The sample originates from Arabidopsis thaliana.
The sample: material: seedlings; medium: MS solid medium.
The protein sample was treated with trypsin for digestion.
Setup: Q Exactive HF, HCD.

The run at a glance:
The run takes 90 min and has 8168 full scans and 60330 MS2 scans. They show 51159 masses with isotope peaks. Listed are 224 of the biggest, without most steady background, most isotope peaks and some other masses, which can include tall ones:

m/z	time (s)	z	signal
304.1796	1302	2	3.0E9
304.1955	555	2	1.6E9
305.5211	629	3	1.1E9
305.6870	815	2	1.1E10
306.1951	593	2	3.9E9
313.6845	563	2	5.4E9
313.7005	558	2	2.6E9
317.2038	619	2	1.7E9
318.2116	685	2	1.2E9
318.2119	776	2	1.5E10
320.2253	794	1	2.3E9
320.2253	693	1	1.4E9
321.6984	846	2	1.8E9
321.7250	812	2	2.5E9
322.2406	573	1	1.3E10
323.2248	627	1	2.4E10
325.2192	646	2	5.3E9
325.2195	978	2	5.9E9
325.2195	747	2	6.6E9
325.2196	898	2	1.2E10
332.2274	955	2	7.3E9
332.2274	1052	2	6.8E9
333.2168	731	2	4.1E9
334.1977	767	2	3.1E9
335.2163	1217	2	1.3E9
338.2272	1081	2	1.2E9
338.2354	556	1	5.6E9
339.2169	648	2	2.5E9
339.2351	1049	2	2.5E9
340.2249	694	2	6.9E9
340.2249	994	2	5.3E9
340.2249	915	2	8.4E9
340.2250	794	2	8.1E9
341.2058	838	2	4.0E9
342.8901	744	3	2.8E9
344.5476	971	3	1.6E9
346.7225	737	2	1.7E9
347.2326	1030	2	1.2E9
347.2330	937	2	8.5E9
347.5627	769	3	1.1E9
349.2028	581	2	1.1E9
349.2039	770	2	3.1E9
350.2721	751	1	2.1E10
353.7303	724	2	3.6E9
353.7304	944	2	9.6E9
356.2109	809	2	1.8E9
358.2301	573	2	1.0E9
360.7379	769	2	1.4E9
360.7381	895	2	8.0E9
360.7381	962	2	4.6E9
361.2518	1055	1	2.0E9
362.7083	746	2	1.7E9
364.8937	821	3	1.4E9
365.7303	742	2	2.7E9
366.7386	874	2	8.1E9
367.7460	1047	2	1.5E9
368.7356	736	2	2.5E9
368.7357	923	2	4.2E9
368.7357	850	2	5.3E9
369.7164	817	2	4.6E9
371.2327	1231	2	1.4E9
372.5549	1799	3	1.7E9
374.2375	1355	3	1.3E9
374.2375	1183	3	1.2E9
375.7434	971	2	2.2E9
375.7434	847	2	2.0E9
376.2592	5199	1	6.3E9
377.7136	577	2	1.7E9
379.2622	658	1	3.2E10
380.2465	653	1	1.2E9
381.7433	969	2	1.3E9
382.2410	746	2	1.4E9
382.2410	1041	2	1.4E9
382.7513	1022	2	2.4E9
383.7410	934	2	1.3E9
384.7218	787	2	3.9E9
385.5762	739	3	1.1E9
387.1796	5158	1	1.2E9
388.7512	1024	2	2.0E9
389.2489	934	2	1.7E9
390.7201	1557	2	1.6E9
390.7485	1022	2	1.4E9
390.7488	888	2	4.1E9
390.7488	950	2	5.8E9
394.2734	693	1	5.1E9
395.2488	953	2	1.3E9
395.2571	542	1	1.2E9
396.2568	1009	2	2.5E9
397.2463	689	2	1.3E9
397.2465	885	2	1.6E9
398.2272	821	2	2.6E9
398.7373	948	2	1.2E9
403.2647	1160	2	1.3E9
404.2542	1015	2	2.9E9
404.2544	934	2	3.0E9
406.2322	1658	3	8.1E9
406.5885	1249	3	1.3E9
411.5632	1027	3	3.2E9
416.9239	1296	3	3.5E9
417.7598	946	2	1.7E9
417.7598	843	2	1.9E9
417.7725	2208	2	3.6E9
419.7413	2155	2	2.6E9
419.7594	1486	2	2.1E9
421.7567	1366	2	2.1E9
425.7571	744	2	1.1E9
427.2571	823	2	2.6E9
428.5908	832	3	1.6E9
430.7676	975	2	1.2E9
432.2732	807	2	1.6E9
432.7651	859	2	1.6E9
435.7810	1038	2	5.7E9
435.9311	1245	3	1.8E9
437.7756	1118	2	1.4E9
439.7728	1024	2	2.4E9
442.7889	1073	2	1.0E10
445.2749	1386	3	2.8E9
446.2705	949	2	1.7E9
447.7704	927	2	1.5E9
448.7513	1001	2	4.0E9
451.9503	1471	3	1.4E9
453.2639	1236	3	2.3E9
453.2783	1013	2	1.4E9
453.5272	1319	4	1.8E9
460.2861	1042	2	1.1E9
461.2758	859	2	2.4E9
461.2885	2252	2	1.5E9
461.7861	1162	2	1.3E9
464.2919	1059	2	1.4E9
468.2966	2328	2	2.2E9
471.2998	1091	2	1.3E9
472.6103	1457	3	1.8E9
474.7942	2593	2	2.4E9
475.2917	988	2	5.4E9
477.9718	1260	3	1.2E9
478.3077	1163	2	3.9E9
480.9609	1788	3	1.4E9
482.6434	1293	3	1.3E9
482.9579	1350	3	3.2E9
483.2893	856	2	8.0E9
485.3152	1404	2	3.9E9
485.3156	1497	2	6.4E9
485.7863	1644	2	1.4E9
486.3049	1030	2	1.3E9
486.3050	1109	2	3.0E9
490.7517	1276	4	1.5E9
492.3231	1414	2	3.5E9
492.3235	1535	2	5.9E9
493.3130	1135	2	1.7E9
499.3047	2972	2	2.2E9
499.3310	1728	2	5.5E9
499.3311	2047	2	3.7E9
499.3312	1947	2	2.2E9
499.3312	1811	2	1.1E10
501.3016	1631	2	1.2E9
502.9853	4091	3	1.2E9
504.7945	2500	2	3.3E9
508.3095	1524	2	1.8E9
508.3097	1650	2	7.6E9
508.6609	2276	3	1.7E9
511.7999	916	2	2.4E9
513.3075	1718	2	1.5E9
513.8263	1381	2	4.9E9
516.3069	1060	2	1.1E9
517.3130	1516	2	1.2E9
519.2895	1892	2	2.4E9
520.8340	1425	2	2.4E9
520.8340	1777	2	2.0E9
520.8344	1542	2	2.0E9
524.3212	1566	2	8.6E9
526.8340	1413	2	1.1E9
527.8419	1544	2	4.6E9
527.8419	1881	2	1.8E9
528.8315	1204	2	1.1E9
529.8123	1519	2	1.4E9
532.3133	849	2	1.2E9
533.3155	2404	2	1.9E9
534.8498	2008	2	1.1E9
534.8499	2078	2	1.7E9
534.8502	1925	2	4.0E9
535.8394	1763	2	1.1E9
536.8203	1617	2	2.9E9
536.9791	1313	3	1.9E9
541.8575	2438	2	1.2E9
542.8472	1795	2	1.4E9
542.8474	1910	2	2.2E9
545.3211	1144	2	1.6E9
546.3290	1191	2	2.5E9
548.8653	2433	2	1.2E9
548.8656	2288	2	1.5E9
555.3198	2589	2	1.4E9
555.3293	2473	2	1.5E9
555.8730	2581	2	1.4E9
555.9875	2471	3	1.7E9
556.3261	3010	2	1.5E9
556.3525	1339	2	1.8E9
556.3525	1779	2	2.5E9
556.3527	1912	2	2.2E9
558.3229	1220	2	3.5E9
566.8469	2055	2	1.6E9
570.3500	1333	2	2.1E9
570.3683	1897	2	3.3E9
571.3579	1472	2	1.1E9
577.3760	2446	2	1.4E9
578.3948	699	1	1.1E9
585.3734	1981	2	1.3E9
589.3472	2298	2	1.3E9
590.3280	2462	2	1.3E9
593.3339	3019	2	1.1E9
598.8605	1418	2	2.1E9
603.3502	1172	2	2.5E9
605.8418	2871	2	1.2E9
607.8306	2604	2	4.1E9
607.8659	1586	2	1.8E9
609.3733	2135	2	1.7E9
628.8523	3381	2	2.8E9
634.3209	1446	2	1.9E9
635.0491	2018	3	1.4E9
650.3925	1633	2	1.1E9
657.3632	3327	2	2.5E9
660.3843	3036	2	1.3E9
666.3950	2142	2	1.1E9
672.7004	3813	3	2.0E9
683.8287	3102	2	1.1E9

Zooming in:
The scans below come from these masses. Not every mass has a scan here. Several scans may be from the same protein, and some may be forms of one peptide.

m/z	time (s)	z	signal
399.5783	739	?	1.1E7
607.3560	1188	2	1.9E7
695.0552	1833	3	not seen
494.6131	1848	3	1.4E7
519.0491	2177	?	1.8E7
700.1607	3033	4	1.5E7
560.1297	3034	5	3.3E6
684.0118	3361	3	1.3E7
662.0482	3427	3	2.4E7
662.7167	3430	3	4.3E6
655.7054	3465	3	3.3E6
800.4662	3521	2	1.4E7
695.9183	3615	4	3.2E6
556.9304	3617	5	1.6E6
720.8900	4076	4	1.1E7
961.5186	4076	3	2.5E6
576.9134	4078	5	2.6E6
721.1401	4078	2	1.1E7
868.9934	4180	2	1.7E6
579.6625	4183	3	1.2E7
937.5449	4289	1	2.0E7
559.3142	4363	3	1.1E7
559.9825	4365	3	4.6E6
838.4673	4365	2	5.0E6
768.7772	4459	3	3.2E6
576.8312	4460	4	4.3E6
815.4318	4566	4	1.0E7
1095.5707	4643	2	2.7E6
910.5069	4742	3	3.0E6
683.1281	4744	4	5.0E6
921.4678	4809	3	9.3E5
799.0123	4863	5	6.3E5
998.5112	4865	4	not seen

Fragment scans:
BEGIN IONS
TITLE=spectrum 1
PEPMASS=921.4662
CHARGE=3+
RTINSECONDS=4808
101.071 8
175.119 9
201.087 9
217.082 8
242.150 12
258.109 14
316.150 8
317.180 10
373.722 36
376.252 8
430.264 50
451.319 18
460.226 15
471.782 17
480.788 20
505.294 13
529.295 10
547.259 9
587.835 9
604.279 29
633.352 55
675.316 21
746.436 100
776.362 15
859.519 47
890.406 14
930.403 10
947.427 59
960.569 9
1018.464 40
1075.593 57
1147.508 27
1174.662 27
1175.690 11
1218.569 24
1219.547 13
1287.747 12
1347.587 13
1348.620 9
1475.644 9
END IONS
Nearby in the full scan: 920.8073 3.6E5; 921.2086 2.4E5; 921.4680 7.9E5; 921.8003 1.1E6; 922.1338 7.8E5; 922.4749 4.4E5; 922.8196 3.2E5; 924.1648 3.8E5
Match: (+304.21)-AEQLITDVLQEAEAGNTAGSGGGGGR
Reliability: 99%
Source protein: K Homology domain-containing protein (C24_LOCUS8841, A0A5S9X187)
Labelled peaks:
101.071	immonium Q
175.119	y1
201.087	int(EA)
217.082	int(TD)
242.150	int(QL)
258.109	int(EQ)
316.150	int(TDV)
376.252	b1
460.226	y6
505.294	b2
547.259	y7
604.279	y8
633.352	b3
675.316	y9
746.436	b4
776.362	y10
859.519	b5
890.406	y11
930.403	y12-NH3
947.427	y12
960.569	b6
1018.464	y13
1075.593	b7
1147.508	y14
1174.662	b8
1287.747	b9
1347.587	y16
1475.644	y17

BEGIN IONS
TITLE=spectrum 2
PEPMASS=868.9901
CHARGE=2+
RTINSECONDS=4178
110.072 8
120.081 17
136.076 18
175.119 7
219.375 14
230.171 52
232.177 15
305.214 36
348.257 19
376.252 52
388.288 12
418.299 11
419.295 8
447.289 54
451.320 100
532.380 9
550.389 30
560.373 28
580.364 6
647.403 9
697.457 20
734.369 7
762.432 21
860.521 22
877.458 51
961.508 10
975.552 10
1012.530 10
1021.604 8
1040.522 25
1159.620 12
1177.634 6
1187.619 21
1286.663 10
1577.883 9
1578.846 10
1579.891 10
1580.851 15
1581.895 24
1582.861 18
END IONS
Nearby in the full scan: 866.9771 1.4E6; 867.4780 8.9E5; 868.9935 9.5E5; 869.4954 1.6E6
Match: (+304.21)-AALSDDYFVK(+304.21)
Reliability: 99%
Source protein: Citrate synthase 3, peroxisomal (CSY3, Q9SJH7)
Labelled peaks:
120.081	immonium F
136.076	immonium Y
305.214	tag ion
348.257	a1
376.252	b1
419.295	a2
447.289	b2
451.320	y1
532.380	a3
550.389	y2
560.373	b3
647.403	b4
697.457	y3
762.432	b5
860.521	y4
877.458	b6
975.552	y5
1012.530	a7
1040.522	b7
1286.663	b9

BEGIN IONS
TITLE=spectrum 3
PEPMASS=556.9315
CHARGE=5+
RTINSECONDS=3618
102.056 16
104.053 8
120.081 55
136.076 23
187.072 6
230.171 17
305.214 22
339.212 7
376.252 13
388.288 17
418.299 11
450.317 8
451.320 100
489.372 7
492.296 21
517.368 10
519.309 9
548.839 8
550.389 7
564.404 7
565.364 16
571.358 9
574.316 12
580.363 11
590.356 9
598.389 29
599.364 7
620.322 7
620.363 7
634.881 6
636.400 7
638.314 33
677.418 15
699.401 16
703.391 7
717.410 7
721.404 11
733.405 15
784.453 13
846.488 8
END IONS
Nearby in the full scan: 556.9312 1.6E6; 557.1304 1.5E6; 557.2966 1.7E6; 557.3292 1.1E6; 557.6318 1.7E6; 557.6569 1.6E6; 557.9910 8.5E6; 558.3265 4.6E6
Match: (+304.21)-K(+304.21)MDLTAEELK(+304.21)EEK(+304.21)
Reliability: 99%
Source protein: Malate dehydrogenase 1, cytoplasmic (MDH1, P93819) (or a close relative)
Labelled peaks:
102.056	immonium E
104.053	immonium M
305.214	tag ion
451.320	y1
492.296	b3^2
548.839	b4^2
571.358	y4^2
580.363	y2
590.356	b5-H2O^2
599.364	b5^2
634.881	b6^2
699.401	b7^2

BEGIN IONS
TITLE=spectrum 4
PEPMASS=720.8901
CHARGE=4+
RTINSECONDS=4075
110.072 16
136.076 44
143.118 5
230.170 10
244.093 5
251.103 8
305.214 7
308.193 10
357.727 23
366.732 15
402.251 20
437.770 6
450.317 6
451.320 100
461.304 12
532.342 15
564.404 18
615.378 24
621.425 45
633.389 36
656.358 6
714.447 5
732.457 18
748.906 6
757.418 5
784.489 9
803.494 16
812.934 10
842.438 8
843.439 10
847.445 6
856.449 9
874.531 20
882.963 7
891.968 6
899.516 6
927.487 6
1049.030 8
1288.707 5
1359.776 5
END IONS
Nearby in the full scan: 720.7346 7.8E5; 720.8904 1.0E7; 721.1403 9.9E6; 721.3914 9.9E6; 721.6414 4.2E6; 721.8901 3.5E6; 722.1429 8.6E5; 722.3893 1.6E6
Match: (+304.21)-GVATVAAIDADAHQSAAQDYGIK(+304.21)
Reliability: 99%
Source protein: Protein disulfide-isomerase 2-3 (PDIL2-3, O48773)
Labelled peaks:
110.072	immonium H
136.076	immonium Y
244.093	int(QD)
305.214	tag ion
451.320	y1
461.304	b2
532.342	b3
564.404	y2
615.378	b4-H2O
621.425	y3
633.389	b4
714.447	b5-H2O
732.457	b5
748.906	b13^2
784.489	y4
803.494	b6
812.934	b14^2
847.445	b15-H2O^2
856.449	b15^2
874.531	b7
882.963	b16-H2O^2
891.968	b16^2
899.516	y5
927.487	b17^2
1049.030	b19^2
1288.707	b11

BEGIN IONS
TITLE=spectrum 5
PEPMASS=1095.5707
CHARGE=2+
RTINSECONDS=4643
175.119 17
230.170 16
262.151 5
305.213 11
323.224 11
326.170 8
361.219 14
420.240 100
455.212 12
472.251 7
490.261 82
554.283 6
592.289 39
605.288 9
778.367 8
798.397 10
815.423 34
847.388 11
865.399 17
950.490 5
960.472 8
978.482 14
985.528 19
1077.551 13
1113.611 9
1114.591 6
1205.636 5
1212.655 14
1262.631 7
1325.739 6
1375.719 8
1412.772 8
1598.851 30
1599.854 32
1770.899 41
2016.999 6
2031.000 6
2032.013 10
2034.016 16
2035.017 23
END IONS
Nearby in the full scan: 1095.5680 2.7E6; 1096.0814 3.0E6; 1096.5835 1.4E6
Match: (+304.21)-N(+0.98)GDWSIVQGLPIDEVSR
Reliability: 99%
Source protein: Malate dehydrogenase 1, cytoplasmic (MDH1, P93819)
Labelled peaks:
175.119	y1
262.151	y2
305.213	tag ion
326.170	int(PID)
361.219	y3
420.240	b1
455.212	int(PIDE)
472.251	y4-H2O
490.261	y4
554.283	int(PIDEV)
592.289	b3
605.288	y5
778.367	b4
798.397	y7-NH3
815.423	y7
847.388	b5-H2O
865.399	b5
950.490	a6
960.472	b6-H2O
978.482	b6
985.528	y9
1077.551	b7
1212.655	y11
1262.631	b9
1325.739	y12
1375.719	b10
1412.772	y13
1598.851	y14
1599.854	y14 13C
1770.899	y16

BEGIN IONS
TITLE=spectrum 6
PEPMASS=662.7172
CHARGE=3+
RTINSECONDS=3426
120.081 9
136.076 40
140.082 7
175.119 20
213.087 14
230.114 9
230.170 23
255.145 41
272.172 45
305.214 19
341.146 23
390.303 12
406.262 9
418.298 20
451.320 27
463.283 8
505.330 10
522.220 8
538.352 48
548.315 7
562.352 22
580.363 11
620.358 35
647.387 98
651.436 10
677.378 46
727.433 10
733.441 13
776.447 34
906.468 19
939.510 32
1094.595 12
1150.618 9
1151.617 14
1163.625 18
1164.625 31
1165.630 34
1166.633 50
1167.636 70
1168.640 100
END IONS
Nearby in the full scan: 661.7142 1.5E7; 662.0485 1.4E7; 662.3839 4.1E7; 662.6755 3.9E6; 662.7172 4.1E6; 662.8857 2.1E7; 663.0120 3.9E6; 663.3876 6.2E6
Match: (+304.21)-TVDLTGTPDQISK(+304.21) selected as M+3
Reliability: 90%
Source protein: K Homology domain-containing protein (C24_LOCUS8841, A0A5S9X187)
Labelled peaks:
305.214	tag ion
406.262	b1
451.320	y1
505.330	b2
538.352	y2
620.358	b3
651.436	y3
733.441	b4

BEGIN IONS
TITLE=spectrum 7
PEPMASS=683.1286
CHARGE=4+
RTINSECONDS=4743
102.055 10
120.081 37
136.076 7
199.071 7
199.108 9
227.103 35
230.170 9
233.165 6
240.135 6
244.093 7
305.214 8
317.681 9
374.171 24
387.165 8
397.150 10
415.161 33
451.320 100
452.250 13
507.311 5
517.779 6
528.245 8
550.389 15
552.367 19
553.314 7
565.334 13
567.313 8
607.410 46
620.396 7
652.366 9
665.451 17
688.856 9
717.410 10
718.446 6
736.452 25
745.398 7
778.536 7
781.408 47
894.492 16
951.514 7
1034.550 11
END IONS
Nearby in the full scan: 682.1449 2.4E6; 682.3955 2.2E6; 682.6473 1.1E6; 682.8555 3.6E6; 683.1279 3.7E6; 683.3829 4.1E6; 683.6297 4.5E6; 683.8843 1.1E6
Match: (+304.21)-M(+15.99)LSEIGTVENIPEFIEGVK(+304.21)
Reliability: 99%
Source protein: Citrate synthase 3, peroxisomal (CSY3, Q9SJH7)
Labelled peaks:
102.055	immonium E
120.081	immonium F
199.108	int(PE-CO)
227.103	int(PE)
244.093	int(EN)
305.214	tag ion
374.171	int(PEF)
451.320	y1
452.250	b1
550.389	y2
565.334	b2
607.410	y3
652.366	b3
717.410	b4-CH4SO
718.446	y4-H2O
736.452	y4
781.408	b4
894.492	b5
951.514	b6
1034.550	b7-H2O

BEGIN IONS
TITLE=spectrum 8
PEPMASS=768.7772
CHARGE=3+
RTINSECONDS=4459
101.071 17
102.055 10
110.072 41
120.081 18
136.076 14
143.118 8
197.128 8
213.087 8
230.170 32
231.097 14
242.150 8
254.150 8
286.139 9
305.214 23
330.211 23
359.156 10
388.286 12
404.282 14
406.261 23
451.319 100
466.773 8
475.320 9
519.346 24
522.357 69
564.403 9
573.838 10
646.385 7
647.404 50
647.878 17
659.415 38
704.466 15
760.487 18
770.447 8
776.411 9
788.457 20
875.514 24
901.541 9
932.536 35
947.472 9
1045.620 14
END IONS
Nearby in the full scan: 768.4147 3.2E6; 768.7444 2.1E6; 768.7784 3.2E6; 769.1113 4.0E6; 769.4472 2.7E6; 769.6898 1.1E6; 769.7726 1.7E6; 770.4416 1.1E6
Match: (+304.21)-TLQIDGITEQIEHAK(+304.21)
Reliability: 99%
Source protein: K Homology domain-containing protein (C24_LOCUS8841, A0A5S9X187)
Labelled peaks:
101.071	immonium Q
102.055	immonium E
110.072	immonium H
213.087	int(TE-H2O)
231.097	int(TE)
242.150	int(LQ)
286.139	int(IDG)
305.214	tag ion
330.211	y3^2
359.156	int(TEQ)
406.261	b1
451.319	y1
519.346	b2
522.357	y2
647.404	b3
659.415	y3
760.487	b4
770.447	y4-H2O
788.457	y4
875.514	b5
901.541	y5
932.536	b6
1045.620	b7

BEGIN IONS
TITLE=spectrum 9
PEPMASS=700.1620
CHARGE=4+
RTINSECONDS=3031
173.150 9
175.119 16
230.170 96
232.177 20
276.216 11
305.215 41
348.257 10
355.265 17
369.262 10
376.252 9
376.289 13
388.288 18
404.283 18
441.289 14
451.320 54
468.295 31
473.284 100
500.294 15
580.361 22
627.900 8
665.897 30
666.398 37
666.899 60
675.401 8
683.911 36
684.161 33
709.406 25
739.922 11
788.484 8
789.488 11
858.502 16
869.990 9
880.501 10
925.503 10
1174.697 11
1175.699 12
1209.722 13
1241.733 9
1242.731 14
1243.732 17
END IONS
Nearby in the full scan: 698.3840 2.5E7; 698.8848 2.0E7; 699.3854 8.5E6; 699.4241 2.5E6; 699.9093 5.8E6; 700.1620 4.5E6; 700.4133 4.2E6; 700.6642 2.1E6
Match: (+304.21)-K(+304.21)M(+15.99)DLTAEELK(+304.21)EEK(+304.21) selected as M+1
Reliability: 99%
Source protein: Malate dehydrogenase 1, cytoplasmic (MDH1, P93819) (or a close relative)
Labelled peaks:
305.215	tag ion
369.262	b1^2
451.320	y1
500.294	b3^2
580.361	y2
627.900	y5^2
683.911	y6-NH3^2
709.406	y3

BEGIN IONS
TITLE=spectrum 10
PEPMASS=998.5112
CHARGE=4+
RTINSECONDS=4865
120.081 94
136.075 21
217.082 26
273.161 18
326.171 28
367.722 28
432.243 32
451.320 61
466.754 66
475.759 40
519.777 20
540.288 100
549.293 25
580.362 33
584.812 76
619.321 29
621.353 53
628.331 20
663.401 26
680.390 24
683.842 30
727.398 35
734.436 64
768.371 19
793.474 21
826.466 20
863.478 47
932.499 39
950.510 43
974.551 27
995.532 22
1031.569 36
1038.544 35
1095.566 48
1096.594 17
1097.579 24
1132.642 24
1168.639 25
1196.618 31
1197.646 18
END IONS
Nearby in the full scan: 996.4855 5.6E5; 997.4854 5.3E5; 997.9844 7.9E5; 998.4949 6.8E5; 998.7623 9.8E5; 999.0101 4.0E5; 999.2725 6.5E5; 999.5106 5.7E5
Match: (+304.21)-SASAIESFASELVESSAGPVEVTELTGPDVM(+15.99)EK(+304.21)
Reliability: 90%
Source protein: Protein disulfide-isomerase 2-3 (PDIL2-3, O48773)
Labelled peaks:
120.081	immonium F
217.082	int(ES)
326.171	int(PVE)
451.320	y1
519.777	y6^2
580.362	y2
621.353	b4
663.401	y3-CH4SO
727.398	y3
734.436	b5
826.466	y4
863.478	b6
932.499	b7-H2O
950.510	b7
974.551	y6-CH4SO
1031.569	y7-CH4SO
1038.544	y6
1095.566	y7
1097.579	b8
1196.618	y8

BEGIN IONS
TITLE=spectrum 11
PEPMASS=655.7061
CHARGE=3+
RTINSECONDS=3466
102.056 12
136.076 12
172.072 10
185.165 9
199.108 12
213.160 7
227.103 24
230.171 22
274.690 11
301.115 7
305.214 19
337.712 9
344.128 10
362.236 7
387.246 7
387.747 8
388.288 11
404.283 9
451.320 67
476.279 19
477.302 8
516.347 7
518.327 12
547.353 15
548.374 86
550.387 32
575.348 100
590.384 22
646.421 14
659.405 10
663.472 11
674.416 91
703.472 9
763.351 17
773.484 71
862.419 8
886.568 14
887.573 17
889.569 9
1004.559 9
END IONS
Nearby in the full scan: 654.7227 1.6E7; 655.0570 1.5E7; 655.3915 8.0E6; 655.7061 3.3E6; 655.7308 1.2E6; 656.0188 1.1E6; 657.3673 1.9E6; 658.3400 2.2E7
Match: (+304.21)-GNVPMN(+0.98)GTPEIVK(+304.21)
Reliability: 90%
Source protein: Protein disulfide-isomerase 2-3 (PDIL2-3, O48773)
Labelled peaks:
102.056	immonium E
305.214	tag ion
344.128	int(PMN(+0.98))
362.236	b1
451.320	y1
476.279	b2
547.353	a3
550.387	y2
575.348	b3
663.472	y3
889.569	y5

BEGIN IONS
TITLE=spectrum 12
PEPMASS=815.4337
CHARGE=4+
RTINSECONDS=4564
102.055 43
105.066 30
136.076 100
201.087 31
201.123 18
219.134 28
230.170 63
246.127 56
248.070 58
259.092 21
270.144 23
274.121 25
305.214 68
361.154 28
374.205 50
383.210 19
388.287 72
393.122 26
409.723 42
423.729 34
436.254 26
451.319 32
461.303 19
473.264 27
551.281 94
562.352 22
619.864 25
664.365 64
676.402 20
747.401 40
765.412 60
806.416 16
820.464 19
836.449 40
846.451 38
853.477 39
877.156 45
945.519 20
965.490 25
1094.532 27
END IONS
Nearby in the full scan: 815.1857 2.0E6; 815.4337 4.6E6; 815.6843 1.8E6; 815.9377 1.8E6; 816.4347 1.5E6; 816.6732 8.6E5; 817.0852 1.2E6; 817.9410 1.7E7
Match: (+304.21)-MDLTAEELK(+304.21)EEK(+304.21)DLAYSC(+57.02)LS selected as M+1
Reliability: 99%
Source protein: Malate dehydrogenase 1, cytoplasmic (MDH1, P93819) (or a close relative)
Labelled peaks:
102.055	immonium E
136.076	immonium Y
201.087	int(AE)
201.123	y2-H2O
219.134	y2
246.127	int(C(+57.02)L-CO)
248.070	int(SC(+57.02))
259.092	int(EE)
274.121	int(C(+57.02)L)
305.214	tag ion
361.154	y3-H2O
436.254	b1
551.281	b2
562.352	int(K(+304.21)E)
664.365	b3
747.401	b4-H2O
765.412	b4
806.416	int(EEK(+304.21)D)
820.464	b9^2
836.449	b5
853.477	b14^3
877.156	b15^3
965.490	b6
1094.532	b7

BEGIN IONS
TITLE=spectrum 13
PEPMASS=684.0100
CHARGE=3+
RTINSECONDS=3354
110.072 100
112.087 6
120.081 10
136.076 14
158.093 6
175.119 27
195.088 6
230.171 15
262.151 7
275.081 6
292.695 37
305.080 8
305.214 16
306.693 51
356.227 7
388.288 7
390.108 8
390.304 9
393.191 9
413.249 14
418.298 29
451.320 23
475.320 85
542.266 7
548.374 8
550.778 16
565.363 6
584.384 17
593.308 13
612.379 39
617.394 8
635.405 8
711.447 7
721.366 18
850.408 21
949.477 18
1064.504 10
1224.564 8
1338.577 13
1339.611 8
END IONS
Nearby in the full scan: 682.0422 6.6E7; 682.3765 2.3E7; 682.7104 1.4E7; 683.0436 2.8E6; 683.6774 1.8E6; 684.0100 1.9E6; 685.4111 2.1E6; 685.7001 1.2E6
Match: (+304.21)-LGHVNC(+57.02)DVEQSIMSR selected as M+1
Reliability: 99%
Source protein: Protein disulfide-isomerase 2-3 (PDIL2-3, O48773)
Labelled peaks:
110.072	immonium H
112.087	immonium R-NH3
158.093	y1-NH3
175.119	y1
195.088	int(GH)
262.151	y2
275.081	int(NC(+57.02))
305.214	tag ion
306.693	b3^2
356.227	b4^2
390.108	int(NC(+57.02)D)
390.304	a1
393.191	y3
413.249	b5^2
418.298	b1
475.320	b2
542.266	b7-NH3^2
550.778	b7^2
584.384	a3
593.308	y5
612.379	b3
711.447	b4
721.366	y6
850.408	y7
949.477	y8
1064.504	y9
1338.577	y11

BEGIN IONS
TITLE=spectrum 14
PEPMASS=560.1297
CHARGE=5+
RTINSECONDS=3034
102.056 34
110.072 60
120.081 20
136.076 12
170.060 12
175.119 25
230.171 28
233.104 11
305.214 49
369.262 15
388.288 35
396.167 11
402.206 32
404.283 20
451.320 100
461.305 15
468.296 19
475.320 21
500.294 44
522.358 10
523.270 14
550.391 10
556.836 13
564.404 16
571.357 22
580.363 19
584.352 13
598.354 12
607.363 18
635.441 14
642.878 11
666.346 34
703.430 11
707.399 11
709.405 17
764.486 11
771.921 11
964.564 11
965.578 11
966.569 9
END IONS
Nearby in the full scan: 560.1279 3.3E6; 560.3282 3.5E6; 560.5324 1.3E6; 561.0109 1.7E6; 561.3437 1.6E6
Relative to scan 3, this peptide measures about 15.99 Da heavier. The peaks in common include scan 3's y1, y2 and y4^2. Shifted by that mass, divided by the ion's charge: that scan's b3^2 to 500.294, b4^2 to 556.836, b5^2 to 607.363, b6^2 to 642.878, b7^2 to 707.399.
Match: (+304.21)-K(+304.21)M(+15.99)DLTAEELK(+304.21)EEK(+304.21)
Reliability: 99%
Source protein: Malate dehydrogenase 1, cytoplasmic (MDH1, P93819) (or a close relative)
Labelled peaks:
102.056	immonium E
305.214	tag ion
369.262	b1^2
451.320	y1
500.294	b3^2
556.836	b4^2
571.357	y4^2
580.363	y2
598.354	b5-H2O^2
607.363	b5^2
642.878	b6^2
707.399	b7^2
709.405	y3
771.921	b8^2

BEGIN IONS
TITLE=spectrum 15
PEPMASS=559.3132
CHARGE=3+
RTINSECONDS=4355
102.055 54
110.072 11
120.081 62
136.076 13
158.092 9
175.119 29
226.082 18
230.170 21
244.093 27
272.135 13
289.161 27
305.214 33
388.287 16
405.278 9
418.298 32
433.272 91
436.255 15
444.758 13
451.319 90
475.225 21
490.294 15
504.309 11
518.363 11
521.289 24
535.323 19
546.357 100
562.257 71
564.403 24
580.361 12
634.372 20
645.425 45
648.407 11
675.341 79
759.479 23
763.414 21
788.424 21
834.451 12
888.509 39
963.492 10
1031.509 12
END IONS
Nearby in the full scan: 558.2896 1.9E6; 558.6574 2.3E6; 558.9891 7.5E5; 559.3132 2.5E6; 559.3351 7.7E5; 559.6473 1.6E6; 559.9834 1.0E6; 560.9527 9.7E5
Match: (+304.21)-QLVNEIISGENR
Reliability: 99%
Source protein: K Homology domain-containing protein (C24_LOCUS8841, A0A5S9X187)
Labelled peaks:
102.055	immonium E
158.092	y1-NH3
175.119	y1
226.082	int(NE-H2O)
244.093	int(NE)
272.135	y2-NH3
289.161	y2
305.214	tag ion
405.278	a1
433.272	b1
475.225	y4
518.363	a2
546.357	b2
562.257	y5
645.425	b3
675.341	y6
788.424	y7
888.509	b5
1031.509	y9

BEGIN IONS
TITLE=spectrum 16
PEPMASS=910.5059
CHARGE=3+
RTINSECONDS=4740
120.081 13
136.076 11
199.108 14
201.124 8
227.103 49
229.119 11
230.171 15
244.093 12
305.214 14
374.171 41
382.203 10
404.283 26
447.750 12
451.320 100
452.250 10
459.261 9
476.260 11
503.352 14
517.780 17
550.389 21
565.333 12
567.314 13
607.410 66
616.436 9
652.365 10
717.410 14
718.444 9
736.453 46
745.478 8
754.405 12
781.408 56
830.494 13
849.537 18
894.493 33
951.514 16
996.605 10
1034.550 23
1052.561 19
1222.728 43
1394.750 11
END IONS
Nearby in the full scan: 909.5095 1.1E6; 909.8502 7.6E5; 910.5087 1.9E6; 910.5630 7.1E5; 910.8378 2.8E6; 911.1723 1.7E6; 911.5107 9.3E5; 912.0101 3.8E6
Same neutral mass as scan 7, at another charge and at about the same time. Shared peaks include scan 7's b3, b4, b5, b6, y1, y2, y3 and y4.
Match: (+304.21)-M(+15.99)LSEIGTVENIPEFIEGVK(+304.21)
Reliability: 99%
Source protein: Citrate synthase 3, peroxisomal (CSY3, Q9SJH7)
Labelled peaks:
120.081	immonium F
199.108	int(PE-CO)
201.124	int(LS)
227.103	int(PE)
229.119	int(VE)
244.093	int(EN)
305.214	tag ion
374.171	int(PEF)
451.320	y1
452.250	b1
550.389	y2
565.333	b2
607.410	y3
652.365	b3
717.410	b4-CH4SO
718.444	y4-H2O
736.453	y4
781.408	b4
830.494	b5-CH4SO
849.537	y5
894.493	b5
951.514	b6
996.605	y6
1034.550	b7-H2O
1052.561	b7

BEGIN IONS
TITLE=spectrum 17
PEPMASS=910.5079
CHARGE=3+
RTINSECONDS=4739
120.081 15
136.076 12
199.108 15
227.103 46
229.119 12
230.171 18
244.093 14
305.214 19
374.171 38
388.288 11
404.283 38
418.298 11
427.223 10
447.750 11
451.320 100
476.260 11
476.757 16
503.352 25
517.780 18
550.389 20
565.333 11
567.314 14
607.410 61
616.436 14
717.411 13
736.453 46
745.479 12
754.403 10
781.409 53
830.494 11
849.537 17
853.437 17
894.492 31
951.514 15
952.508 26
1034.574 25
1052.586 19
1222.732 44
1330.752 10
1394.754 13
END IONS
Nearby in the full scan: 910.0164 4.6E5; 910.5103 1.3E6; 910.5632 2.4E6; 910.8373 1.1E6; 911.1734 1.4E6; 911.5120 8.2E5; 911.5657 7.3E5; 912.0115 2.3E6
The same precursor as scan 16 and at about the same time. The peaks in common include that scan's b4, b5, b6, y1, y2, y3, y4 and y5.
Match: (+304.21)-M(+15.99)LSEIGTVENIPEFIEGVK(+304.21)
Reliability: 99%
Source protein: Citrate synthase 3, peroxisomal (CSY3, Q9SJH7)
Labelled peaks:
120.081	immonium F
199.108	int(PE-CO)
227.103	int(PE)
229.119	int(VE)
244.093	int(EN)
305.214	tag ion
374.171	int(PEF)
451.320	y1
550.389	y2
565.333	b2
607.410	y3
717.411	b4-CH4SO
736.453	y4
781.409	b4
830.494	b5-CH4SO
849.537	y5
894.492	b5
951.514	b6

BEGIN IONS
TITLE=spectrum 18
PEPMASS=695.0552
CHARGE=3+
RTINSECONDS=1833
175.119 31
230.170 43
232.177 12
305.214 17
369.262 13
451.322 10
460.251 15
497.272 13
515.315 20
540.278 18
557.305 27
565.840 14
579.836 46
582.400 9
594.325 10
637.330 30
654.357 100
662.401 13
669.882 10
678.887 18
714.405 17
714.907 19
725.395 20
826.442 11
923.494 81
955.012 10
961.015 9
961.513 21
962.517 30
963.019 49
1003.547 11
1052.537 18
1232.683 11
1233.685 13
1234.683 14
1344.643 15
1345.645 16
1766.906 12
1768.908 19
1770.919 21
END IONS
Match: (+304.21)-K(+304.21)YEEPTAPPPSTR selected as M+2
Reliability: 99%
Source protein: K Homology domain-containing protein (C24_LOCUS8841, A0A5S9X187)
Labelled peaks:
175.119	y1
305.214	tag ion
369.262	b1^2
460.251	y4
515.315	b3^2
540.278	y5-NH3
557.305	y5
579.836	b4^2
637.330	y6-NH3
654.357	y6
669.882	b6-H2O^2
678.887	b6^2
714.405	b7^2
714.907	b7^2 13C
725.395	y7
826.442	y8
923.494	y9
1052.537	y10
1344.643	y12
1345.645	y12 13C

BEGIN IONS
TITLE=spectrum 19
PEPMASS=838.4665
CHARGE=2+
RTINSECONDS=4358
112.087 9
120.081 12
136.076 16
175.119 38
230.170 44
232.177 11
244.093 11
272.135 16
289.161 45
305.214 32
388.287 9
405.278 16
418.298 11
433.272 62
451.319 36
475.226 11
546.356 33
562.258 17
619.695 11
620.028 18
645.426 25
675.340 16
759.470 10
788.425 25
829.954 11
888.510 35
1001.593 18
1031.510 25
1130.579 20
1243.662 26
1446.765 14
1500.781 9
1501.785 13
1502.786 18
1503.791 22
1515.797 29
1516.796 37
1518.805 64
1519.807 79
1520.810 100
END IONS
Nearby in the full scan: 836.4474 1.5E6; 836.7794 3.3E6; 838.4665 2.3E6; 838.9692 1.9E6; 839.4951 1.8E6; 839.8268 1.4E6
Same neutral mass as scan 15, in a different charge state and at about the same time. Recurring here: scan 15's b5, y1, y2, y4, y5, y6, y7 and y9.
Match: (+304.21)-QLVNEIISGENR
Reliability: 99%
Source protein: K Homology domain-containing protein (C24_LOCUS8841, A0A5S9X187)
Labelled peaks:
112.087	immonium R-NH3
175.119	y1
244.093	int(NE)
272.135	y2-NH3
289.161	y2
305.214	tag ion
405.278	a1
433.272	b1
475.226	y4
546.356	b2
562.258	y5
645.426	b3
675.340	y6
759.470	b4
788.425	y7
829.954	precursor-NH3^2
888.510	b5
1001.593	b6
1031.510	y9
1130.579	y10
1243.662	y11

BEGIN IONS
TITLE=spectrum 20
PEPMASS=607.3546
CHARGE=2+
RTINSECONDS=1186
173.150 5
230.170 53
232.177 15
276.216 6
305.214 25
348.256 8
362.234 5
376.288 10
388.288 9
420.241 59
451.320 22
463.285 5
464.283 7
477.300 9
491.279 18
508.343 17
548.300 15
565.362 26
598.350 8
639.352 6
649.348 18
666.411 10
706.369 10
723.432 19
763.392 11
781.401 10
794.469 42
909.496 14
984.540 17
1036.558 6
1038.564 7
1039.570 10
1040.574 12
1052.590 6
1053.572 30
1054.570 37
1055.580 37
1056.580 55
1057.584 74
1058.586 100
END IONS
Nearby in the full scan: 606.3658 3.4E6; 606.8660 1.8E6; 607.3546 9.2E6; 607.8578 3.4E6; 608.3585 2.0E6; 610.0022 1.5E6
Match: (+304.21)-DAGTGGK(+304.21)
Reliability: 99%
Source protein: Protein disulfide-isomerase 2-3 (PDIL2-3, O48773)
Labelled peaks:
305.214	tag ion
420.241	b1
451.320	y1
463.285	a2
491.279	b2
508.343	y2
548.300	b3
565.362	y3
598.350	precursor-H2O^2
649.348	b4
666.411	y4
706.369	b5
723.432	y5
763.392	b6
794.469	y6

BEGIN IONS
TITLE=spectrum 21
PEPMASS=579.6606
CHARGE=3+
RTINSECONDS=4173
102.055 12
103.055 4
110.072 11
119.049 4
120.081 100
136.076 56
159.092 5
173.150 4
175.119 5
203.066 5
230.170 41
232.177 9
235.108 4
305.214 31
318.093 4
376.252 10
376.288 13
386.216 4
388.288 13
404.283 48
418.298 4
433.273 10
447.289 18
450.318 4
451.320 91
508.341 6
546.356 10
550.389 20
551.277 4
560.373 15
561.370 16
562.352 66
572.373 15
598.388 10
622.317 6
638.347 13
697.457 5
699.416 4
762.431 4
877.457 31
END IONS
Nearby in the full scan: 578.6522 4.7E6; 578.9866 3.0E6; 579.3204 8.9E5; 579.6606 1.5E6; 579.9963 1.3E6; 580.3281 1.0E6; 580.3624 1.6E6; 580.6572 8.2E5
Same neutral mass as scan 2, at another charge and at about the same time. The peaks in common include scan 2's b1, b2, b3, b5, b6, y1, y2 and y3.
Match: (+304.21)-AALSDDYFVK(+304.21)
Reliability: 99%
Source protein: Citrate synthase 3, peroxisomal (CSY3, Q9SJH7)
Labelled peaks:
120.081	immonium F
136.076	immonium Y
203.066	int(SD)
305.214	tag ion
318.093	int(SDD)
376.252	b1
447.289	b2
451.320	y1
550.389	y2
560.373	b3
697.457	y3
762.431	b5
877.457	b6

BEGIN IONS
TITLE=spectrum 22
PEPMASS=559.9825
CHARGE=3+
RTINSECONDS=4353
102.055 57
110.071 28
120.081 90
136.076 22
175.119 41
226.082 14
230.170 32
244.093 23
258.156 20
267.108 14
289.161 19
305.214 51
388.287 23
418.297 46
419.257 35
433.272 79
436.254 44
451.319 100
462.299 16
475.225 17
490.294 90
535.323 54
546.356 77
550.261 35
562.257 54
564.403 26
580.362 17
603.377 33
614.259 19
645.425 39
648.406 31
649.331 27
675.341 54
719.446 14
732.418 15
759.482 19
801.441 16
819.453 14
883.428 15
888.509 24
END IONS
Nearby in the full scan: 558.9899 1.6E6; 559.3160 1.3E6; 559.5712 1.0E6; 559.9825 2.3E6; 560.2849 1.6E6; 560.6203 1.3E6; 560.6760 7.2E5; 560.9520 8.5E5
Match: (+304.21)-QLVNEIISGENR selected as M+2
Reliability: 99%
Source protein: K Homology domain-containing protein (C24_LOCUS8841, A0A5S9X187)
Labelled peaks:
102.055	immonium E
175.119	y1
289.161	y2
305.214	tag ion
433.272	b1
475.225	y4
546.356	b2
562.257	y5
645.425	b3
675.341	y6
888.509	b5

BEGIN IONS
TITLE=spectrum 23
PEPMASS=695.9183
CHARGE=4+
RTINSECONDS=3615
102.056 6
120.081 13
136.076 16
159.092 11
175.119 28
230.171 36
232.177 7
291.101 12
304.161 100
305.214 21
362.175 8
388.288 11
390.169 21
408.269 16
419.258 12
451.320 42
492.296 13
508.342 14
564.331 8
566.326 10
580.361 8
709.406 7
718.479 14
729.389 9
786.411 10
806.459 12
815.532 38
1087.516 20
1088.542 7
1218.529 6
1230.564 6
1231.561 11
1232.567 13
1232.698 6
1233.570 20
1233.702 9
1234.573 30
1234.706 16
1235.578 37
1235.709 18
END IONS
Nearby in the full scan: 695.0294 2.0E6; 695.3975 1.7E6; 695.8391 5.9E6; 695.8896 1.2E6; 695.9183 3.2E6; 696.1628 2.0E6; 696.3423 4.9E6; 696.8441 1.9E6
The same neutral mass as scan 3, in a different charge state and at about the same time. Recurring here: scan 3's b3^2, y1 and y2.
Match: (+304.21)-K(+304.21)MDLTAEELK(+304.21)EEK(+304.21)
Reliability: 90%
Source protein: Malate dehydrogenase 1, cytoplasmic (MDH1, P93819) (or a close relative)
Labelled peaks:
102.056	immonium E
305.214	tag ion
451.320	y1
492.296	b3^2
580.361	y2
709.406	y3

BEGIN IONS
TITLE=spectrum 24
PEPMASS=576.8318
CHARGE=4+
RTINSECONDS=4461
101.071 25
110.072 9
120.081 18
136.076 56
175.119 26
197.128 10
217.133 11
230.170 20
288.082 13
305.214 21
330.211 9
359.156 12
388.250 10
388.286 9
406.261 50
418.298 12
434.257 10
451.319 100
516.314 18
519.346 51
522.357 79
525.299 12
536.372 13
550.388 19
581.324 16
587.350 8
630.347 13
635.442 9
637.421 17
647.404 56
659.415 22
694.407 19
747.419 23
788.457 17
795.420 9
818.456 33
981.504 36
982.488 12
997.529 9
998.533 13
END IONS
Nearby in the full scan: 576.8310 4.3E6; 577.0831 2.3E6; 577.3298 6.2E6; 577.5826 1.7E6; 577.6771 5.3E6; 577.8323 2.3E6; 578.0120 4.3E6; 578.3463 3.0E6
Same neutral mass as scan 8, at another charge and at about the same time. Recurring here: that scan's b1, b2, b3, y1, y2, y3, y3^2 and y4.
Match: (+304.21)-TLQIDGITEQIEHAK(+304.21)
Reliability: 99%
Source protein: K Homology domain-containing protein (C24_LOCUS8841, A0A5S9X187)
Labelled peaks:
101.071	immonium Q
110.072	immonium H
305.214	tag ion
330.211	y3^2
359.156	int(TEQ)
406.261	b1
451.319	y1
519.346	b2
522.357	y2
630.347	y8^2
647.404	b3
659.415	y3
788.457	y4

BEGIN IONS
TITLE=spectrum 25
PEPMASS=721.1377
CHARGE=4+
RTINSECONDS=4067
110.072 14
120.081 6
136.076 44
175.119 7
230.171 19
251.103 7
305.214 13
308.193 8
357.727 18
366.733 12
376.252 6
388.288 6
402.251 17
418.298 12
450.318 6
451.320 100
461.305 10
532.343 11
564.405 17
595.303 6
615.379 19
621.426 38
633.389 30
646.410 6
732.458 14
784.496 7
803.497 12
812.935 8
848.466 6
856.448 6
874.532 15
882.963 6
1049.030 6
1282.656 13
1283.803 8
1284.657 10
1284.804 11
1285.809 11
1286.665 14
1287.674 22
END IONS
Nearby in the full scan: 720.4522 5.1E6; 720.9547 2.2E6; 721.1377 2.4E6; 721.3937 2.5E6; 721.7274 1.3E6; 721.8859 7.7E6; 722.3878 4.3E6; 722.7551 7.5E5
Match: (+304.21)-GVATVAAIDADAHQSAAQDYGIK(+304.21) selected as M+1
Reliability: 95%
Source protein: Protein disulfide-isomerase 2-3 (PDIL2-3, O48773)
Labelled peaks:
110.072	immonium H
136.076	immonium Y
305.214	tag ion
451.320	y1
461.305	b2
532.343	b3
564.405	y2
615.379	b4-H2O
621.426	y3
633.389	b4
732.458	b5
784.496	y4
803.497	b6
812.935	b14^2
856.448	b15^2
874.532	b7
882.963	b16-H2O^2
1049.030	b19^2

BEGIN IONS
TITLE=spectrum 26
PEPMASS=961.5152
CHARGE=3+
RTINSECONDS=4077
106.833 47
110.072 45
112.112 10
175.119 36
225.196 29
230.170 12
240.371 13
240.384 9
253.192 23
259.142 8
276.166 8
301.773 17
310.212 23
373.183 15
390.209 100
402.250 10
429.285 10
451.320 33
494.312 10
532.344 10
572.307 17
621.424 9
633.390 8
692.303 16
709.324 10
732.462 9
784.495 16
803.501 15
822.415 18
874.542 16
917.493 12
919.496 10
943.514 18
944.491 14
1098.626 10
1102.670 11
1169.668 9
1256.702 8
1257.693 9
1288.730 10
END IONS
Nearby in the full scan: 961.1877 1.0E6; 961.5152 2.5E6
Match: (+304.21)-GVATVAAIDADAHQSAAQDYGIK(+304.21) selected as M+2
Reliability: 80%
Close rivals: (+304.21)-GVATVAAIDADAHQ(+0.98)SAAQDYGIK(+304.21) selected as M+1 - 15%
A deamidated peptide is hard to tell from a heavier isotope of the unmodified one.
Source protein: Protein disulfide-isomerase 2-3 (PDIL2-3, O48773)
Labelled peaks, assuming the first:
110.072	immonium H
451.320	y1
532.344	b3
621.424	y3
633.390	b4
732.462	b5
784.495	y4
803.501	b6
874.542	b7
1098.626	y7
1102.670	b9
1169.668	y8
1256.702	y9
1288.730	b11

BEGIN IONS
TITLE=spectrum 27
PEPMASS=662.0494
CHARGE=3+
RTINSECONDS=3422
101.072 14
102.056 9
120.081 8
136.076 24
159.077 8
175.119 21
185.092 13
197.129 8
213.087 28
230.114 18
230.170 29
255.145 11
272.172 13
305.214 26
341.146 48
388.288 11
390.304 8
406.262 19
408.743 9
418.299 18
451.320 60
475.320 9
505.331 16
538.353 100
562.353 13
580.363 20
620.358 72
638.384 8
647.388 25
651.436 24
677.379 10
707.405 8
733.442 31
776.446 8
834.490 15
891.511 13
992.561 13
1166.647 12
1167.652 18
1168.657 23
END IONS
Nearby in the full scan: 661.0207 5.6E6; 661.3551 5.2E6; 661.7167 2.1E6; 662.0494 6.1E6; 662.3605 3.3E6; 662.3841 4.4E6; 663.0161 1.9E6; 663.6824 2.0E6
Match: (+304.21)-TVDLTGTPDQISK(+304.21) selected as M+1
Reliability: 99%
Source protein: K Homology domain-containing protein (C24_LOCUS8841, A0A5S9X187)
Labelled peaks:
101.072	immonium Q
159.077	int(TG)
185.092	int(PD-CO)
213.087	int(PD)
305.214	tag ion
341.146	int(PDQ)
406.262	b1
451.320	y1
505.331	b2
538.353	y2
620.358	b3
651.436	y3
733.442	b4
834.490	b5
891.511	b6
992.561	b7

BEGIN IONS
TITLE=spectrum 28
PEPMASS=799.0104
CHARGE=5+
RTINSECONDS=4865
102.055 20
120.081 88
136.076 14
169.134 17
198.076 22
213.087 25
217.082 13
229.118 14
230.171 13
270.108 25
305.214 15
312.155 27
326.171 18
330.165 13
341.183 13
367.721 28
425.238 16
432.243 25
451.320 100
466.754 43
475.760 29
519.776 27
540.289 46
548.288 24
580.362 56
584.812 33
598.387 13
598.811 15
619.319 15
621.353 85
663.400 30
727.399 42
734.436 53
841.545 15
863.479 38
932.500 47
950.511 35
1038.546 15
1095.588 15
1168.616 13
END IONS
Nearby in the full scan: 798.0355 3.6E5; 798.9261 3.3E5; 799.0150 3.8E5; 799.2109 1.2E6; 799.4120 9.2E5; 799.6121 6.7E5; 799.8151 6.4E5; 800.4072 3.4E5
The same neutral mass as scan 10, at another charge and at about the same time. Recurring here: that scan's b5, b6, b7, y1, y2, y3, y6 and y6^2.
Match: (+304.21)-SASAIESFASELVESSAGPVEVTELTGPDVM(+15.99)EK(+304.21)
Reliability: 90%
Source protein: Protein disulfide-isomerase 2-3 (PDIL2-3, O48773)
Labelled peaks:
102.055	immonium E
120.081	immonium F
213.087	int(PD)
217.082	int(ES)
229.118	int(VE)
270.108	int(GPD)
305.214	tag ion
312.155	int(PDV)
326.171	int(PVE)
330.165	int(IES)
425.238	int(PVEV)
451.320	y1
519.776	y6^2
548.288	y7^2
580.362	y2
598.811	y8^2
621.353	b4
663.400	y3-CH4SO
727.399	y3
734.436	b5
863.479	b6
932.500	b7-H2O
950.511	b7
1038.546	y6
1168.616	b9

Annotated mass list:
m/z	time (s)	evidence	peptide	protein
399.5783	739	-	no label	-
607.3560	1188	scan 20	(+304.21)-DAGTGGK(+304.21)	PDIL2-3
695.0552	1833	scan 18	(+304.21)-K(+304.21)YEEPTAPPPSTR selected as M+2	K Homology domain-containing protein (A0A5S9X187)
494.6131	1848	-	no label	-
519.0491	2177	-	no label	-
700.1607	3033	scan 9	(+304.21)-K(+304.21)M(+15.99)DLTAEELK(+304.21)EEK(+304.21) selected as M+1	MDH1 (or a close relative)
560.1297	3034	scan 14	(+304.21)-K(+304.21)M(+15.99)DLTAEELK(+304.21)EEK(+304.21)	MDH1 (or a close relative)
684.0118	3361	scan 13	(+304.21)-LGHVNC(+57.02)DVEQSIMSR selected as M+1	PDIL2-3
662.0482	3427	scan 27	(+304.21)-TVDLTGTPDQISK(+304.21) selected as M+1	K Homology domain-containing protein (A0A5S9X187)
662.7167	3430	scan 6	(+304.21)-TVDLTGTPDQISK(+304.21) selected as M+3	K Homology domain-containing protein (A0A5S9X187)
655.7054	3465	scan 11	(+304.21)-GNVPMN(+0.98)GTPEIVK(+304.21)	PDIL2-3
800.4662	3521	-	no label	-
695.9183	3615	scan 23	(+304.21)-K(+304.21)MDLTAEELK(+304.21)EEK(+304.21)	MDH1 (or a close relative)
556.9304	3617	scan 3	(+304.21)-K(+304.21)MDLTAEELK(+304.21)EEK(+304.21)	MDH1 (or a close relative)
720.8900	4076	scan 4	(+304.21)-GVATVAAIDADAHQSAAQDYGIK(+304.21)	PDIL2-3
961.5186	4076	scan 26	(+304.21)-GVATVAAIDADAHQSAAQDYGIK(+304.21) selected as M+2 (uncertain)	PDIL2-3
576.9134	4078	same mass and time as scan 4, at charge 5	(+304.21)-GVATVAAIDADAHQSAAQDYGIK(+304.21)	PDIL2-3
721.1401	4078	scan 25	(+304.21)-GVATVAAIDADAHQSAAQDYGIK(+304.21) selected as M+1	PDIL2-3
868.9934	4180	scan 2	(+304.21)-AALSDDYFVK(+304.21)	CSY3
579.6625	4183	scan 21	(+304.21)-AALSDDYFVK(+304.21)	CSY3
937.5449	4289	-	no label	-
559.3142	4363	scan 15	(+304.21)-QLVNEIISGENR	K Homology domain-containing protein (A0A5S9X187)
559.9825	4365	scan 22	(+304.21)-QLVNEIISGENR selected as M+2	K Homology domain-containing protein (A0A5S9X187)
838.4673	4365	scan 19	(+304.21)-QLVNEIISGENR	K Homology domain-containing protein (A0A5S9X187)
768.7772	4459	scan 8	(+304.21)-TLQIDGITEQIEHAK(+304.21)	K Homology domain-containing protein (A0A5S9X187)
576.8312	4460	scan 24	(+304.21)-TLQIDGITEQIEHAK(+304.21)	K Homology domain-containing protein (A0A5S9X187)
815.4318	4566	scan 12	(+304.21)-MDLTAEELK(+304.21)EEK(+304.21)DLAYSC(+57.02)LS selected as M+1	MDH1 (or a close relative)
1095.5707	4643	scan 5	(+304.21)-N(+0.98)GDWSIVQGLPIDEVSR	MDH1
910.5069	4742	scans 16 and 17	(+304.21)-M(+15.99)LSEIGTVENIPEFIEGVK(+304.21)	CSY3
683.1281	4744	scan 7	(+304.21)-M(+15.99)LSEIGTVENIPEFIEGVK(+304.21)	CSY3
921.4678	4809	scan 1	(+304.21)-AEQLITDVLQEAEAGNTAGSGGGGGR	K Homology domain-containing protein (A0A5S9X187)
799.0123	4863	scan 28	(+304.21)-SASAIESFASELVESSAGPVEVTELTGPDVM(+15.99)EK(+304.21)	PDIL2-3
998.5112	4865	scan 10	(+304.21)-SASAIESFASELVESSAGPVEVTELTGPDVM(+15.99)EK(+304.21)	PDIL2-3

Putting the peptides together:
- Scans 1, 6, 8, 15, 18, 19, 22, 24 and 27: 5 peptides of K Homology domain-containing protein (C24_LOCUS8841, A0A5S9X187). These scans cover residues 17-29, 183-221 and 280-306 of its 637 residues.
- Scans 2, 7, 16, 17 and 21: 2 peptides of Citrate synthase 3, peroxisomal (CSY3, Q9SJH7). These scans cover residues 329-347 and 397-406 of its 509 residues.
- Scans 3, 5, 9, 12, 14 and 23: 3 peptides of Malate dehydrogenase 1, cytoplasmic (MDH1, P93819). These scans cover residues 294-310 and 312-332 of its 332 residues. 2 of the peptides could also come from a close relative.
- Scans 4, 10, 11, 13, 20, 25, 26 and 28: 5 peptides of Protein disulfide-isomerase 2-3 (PDIL2-3, O48773). These scans cover residues 79-101, 215-229, 256-288 and 386-405 of its 440 residues.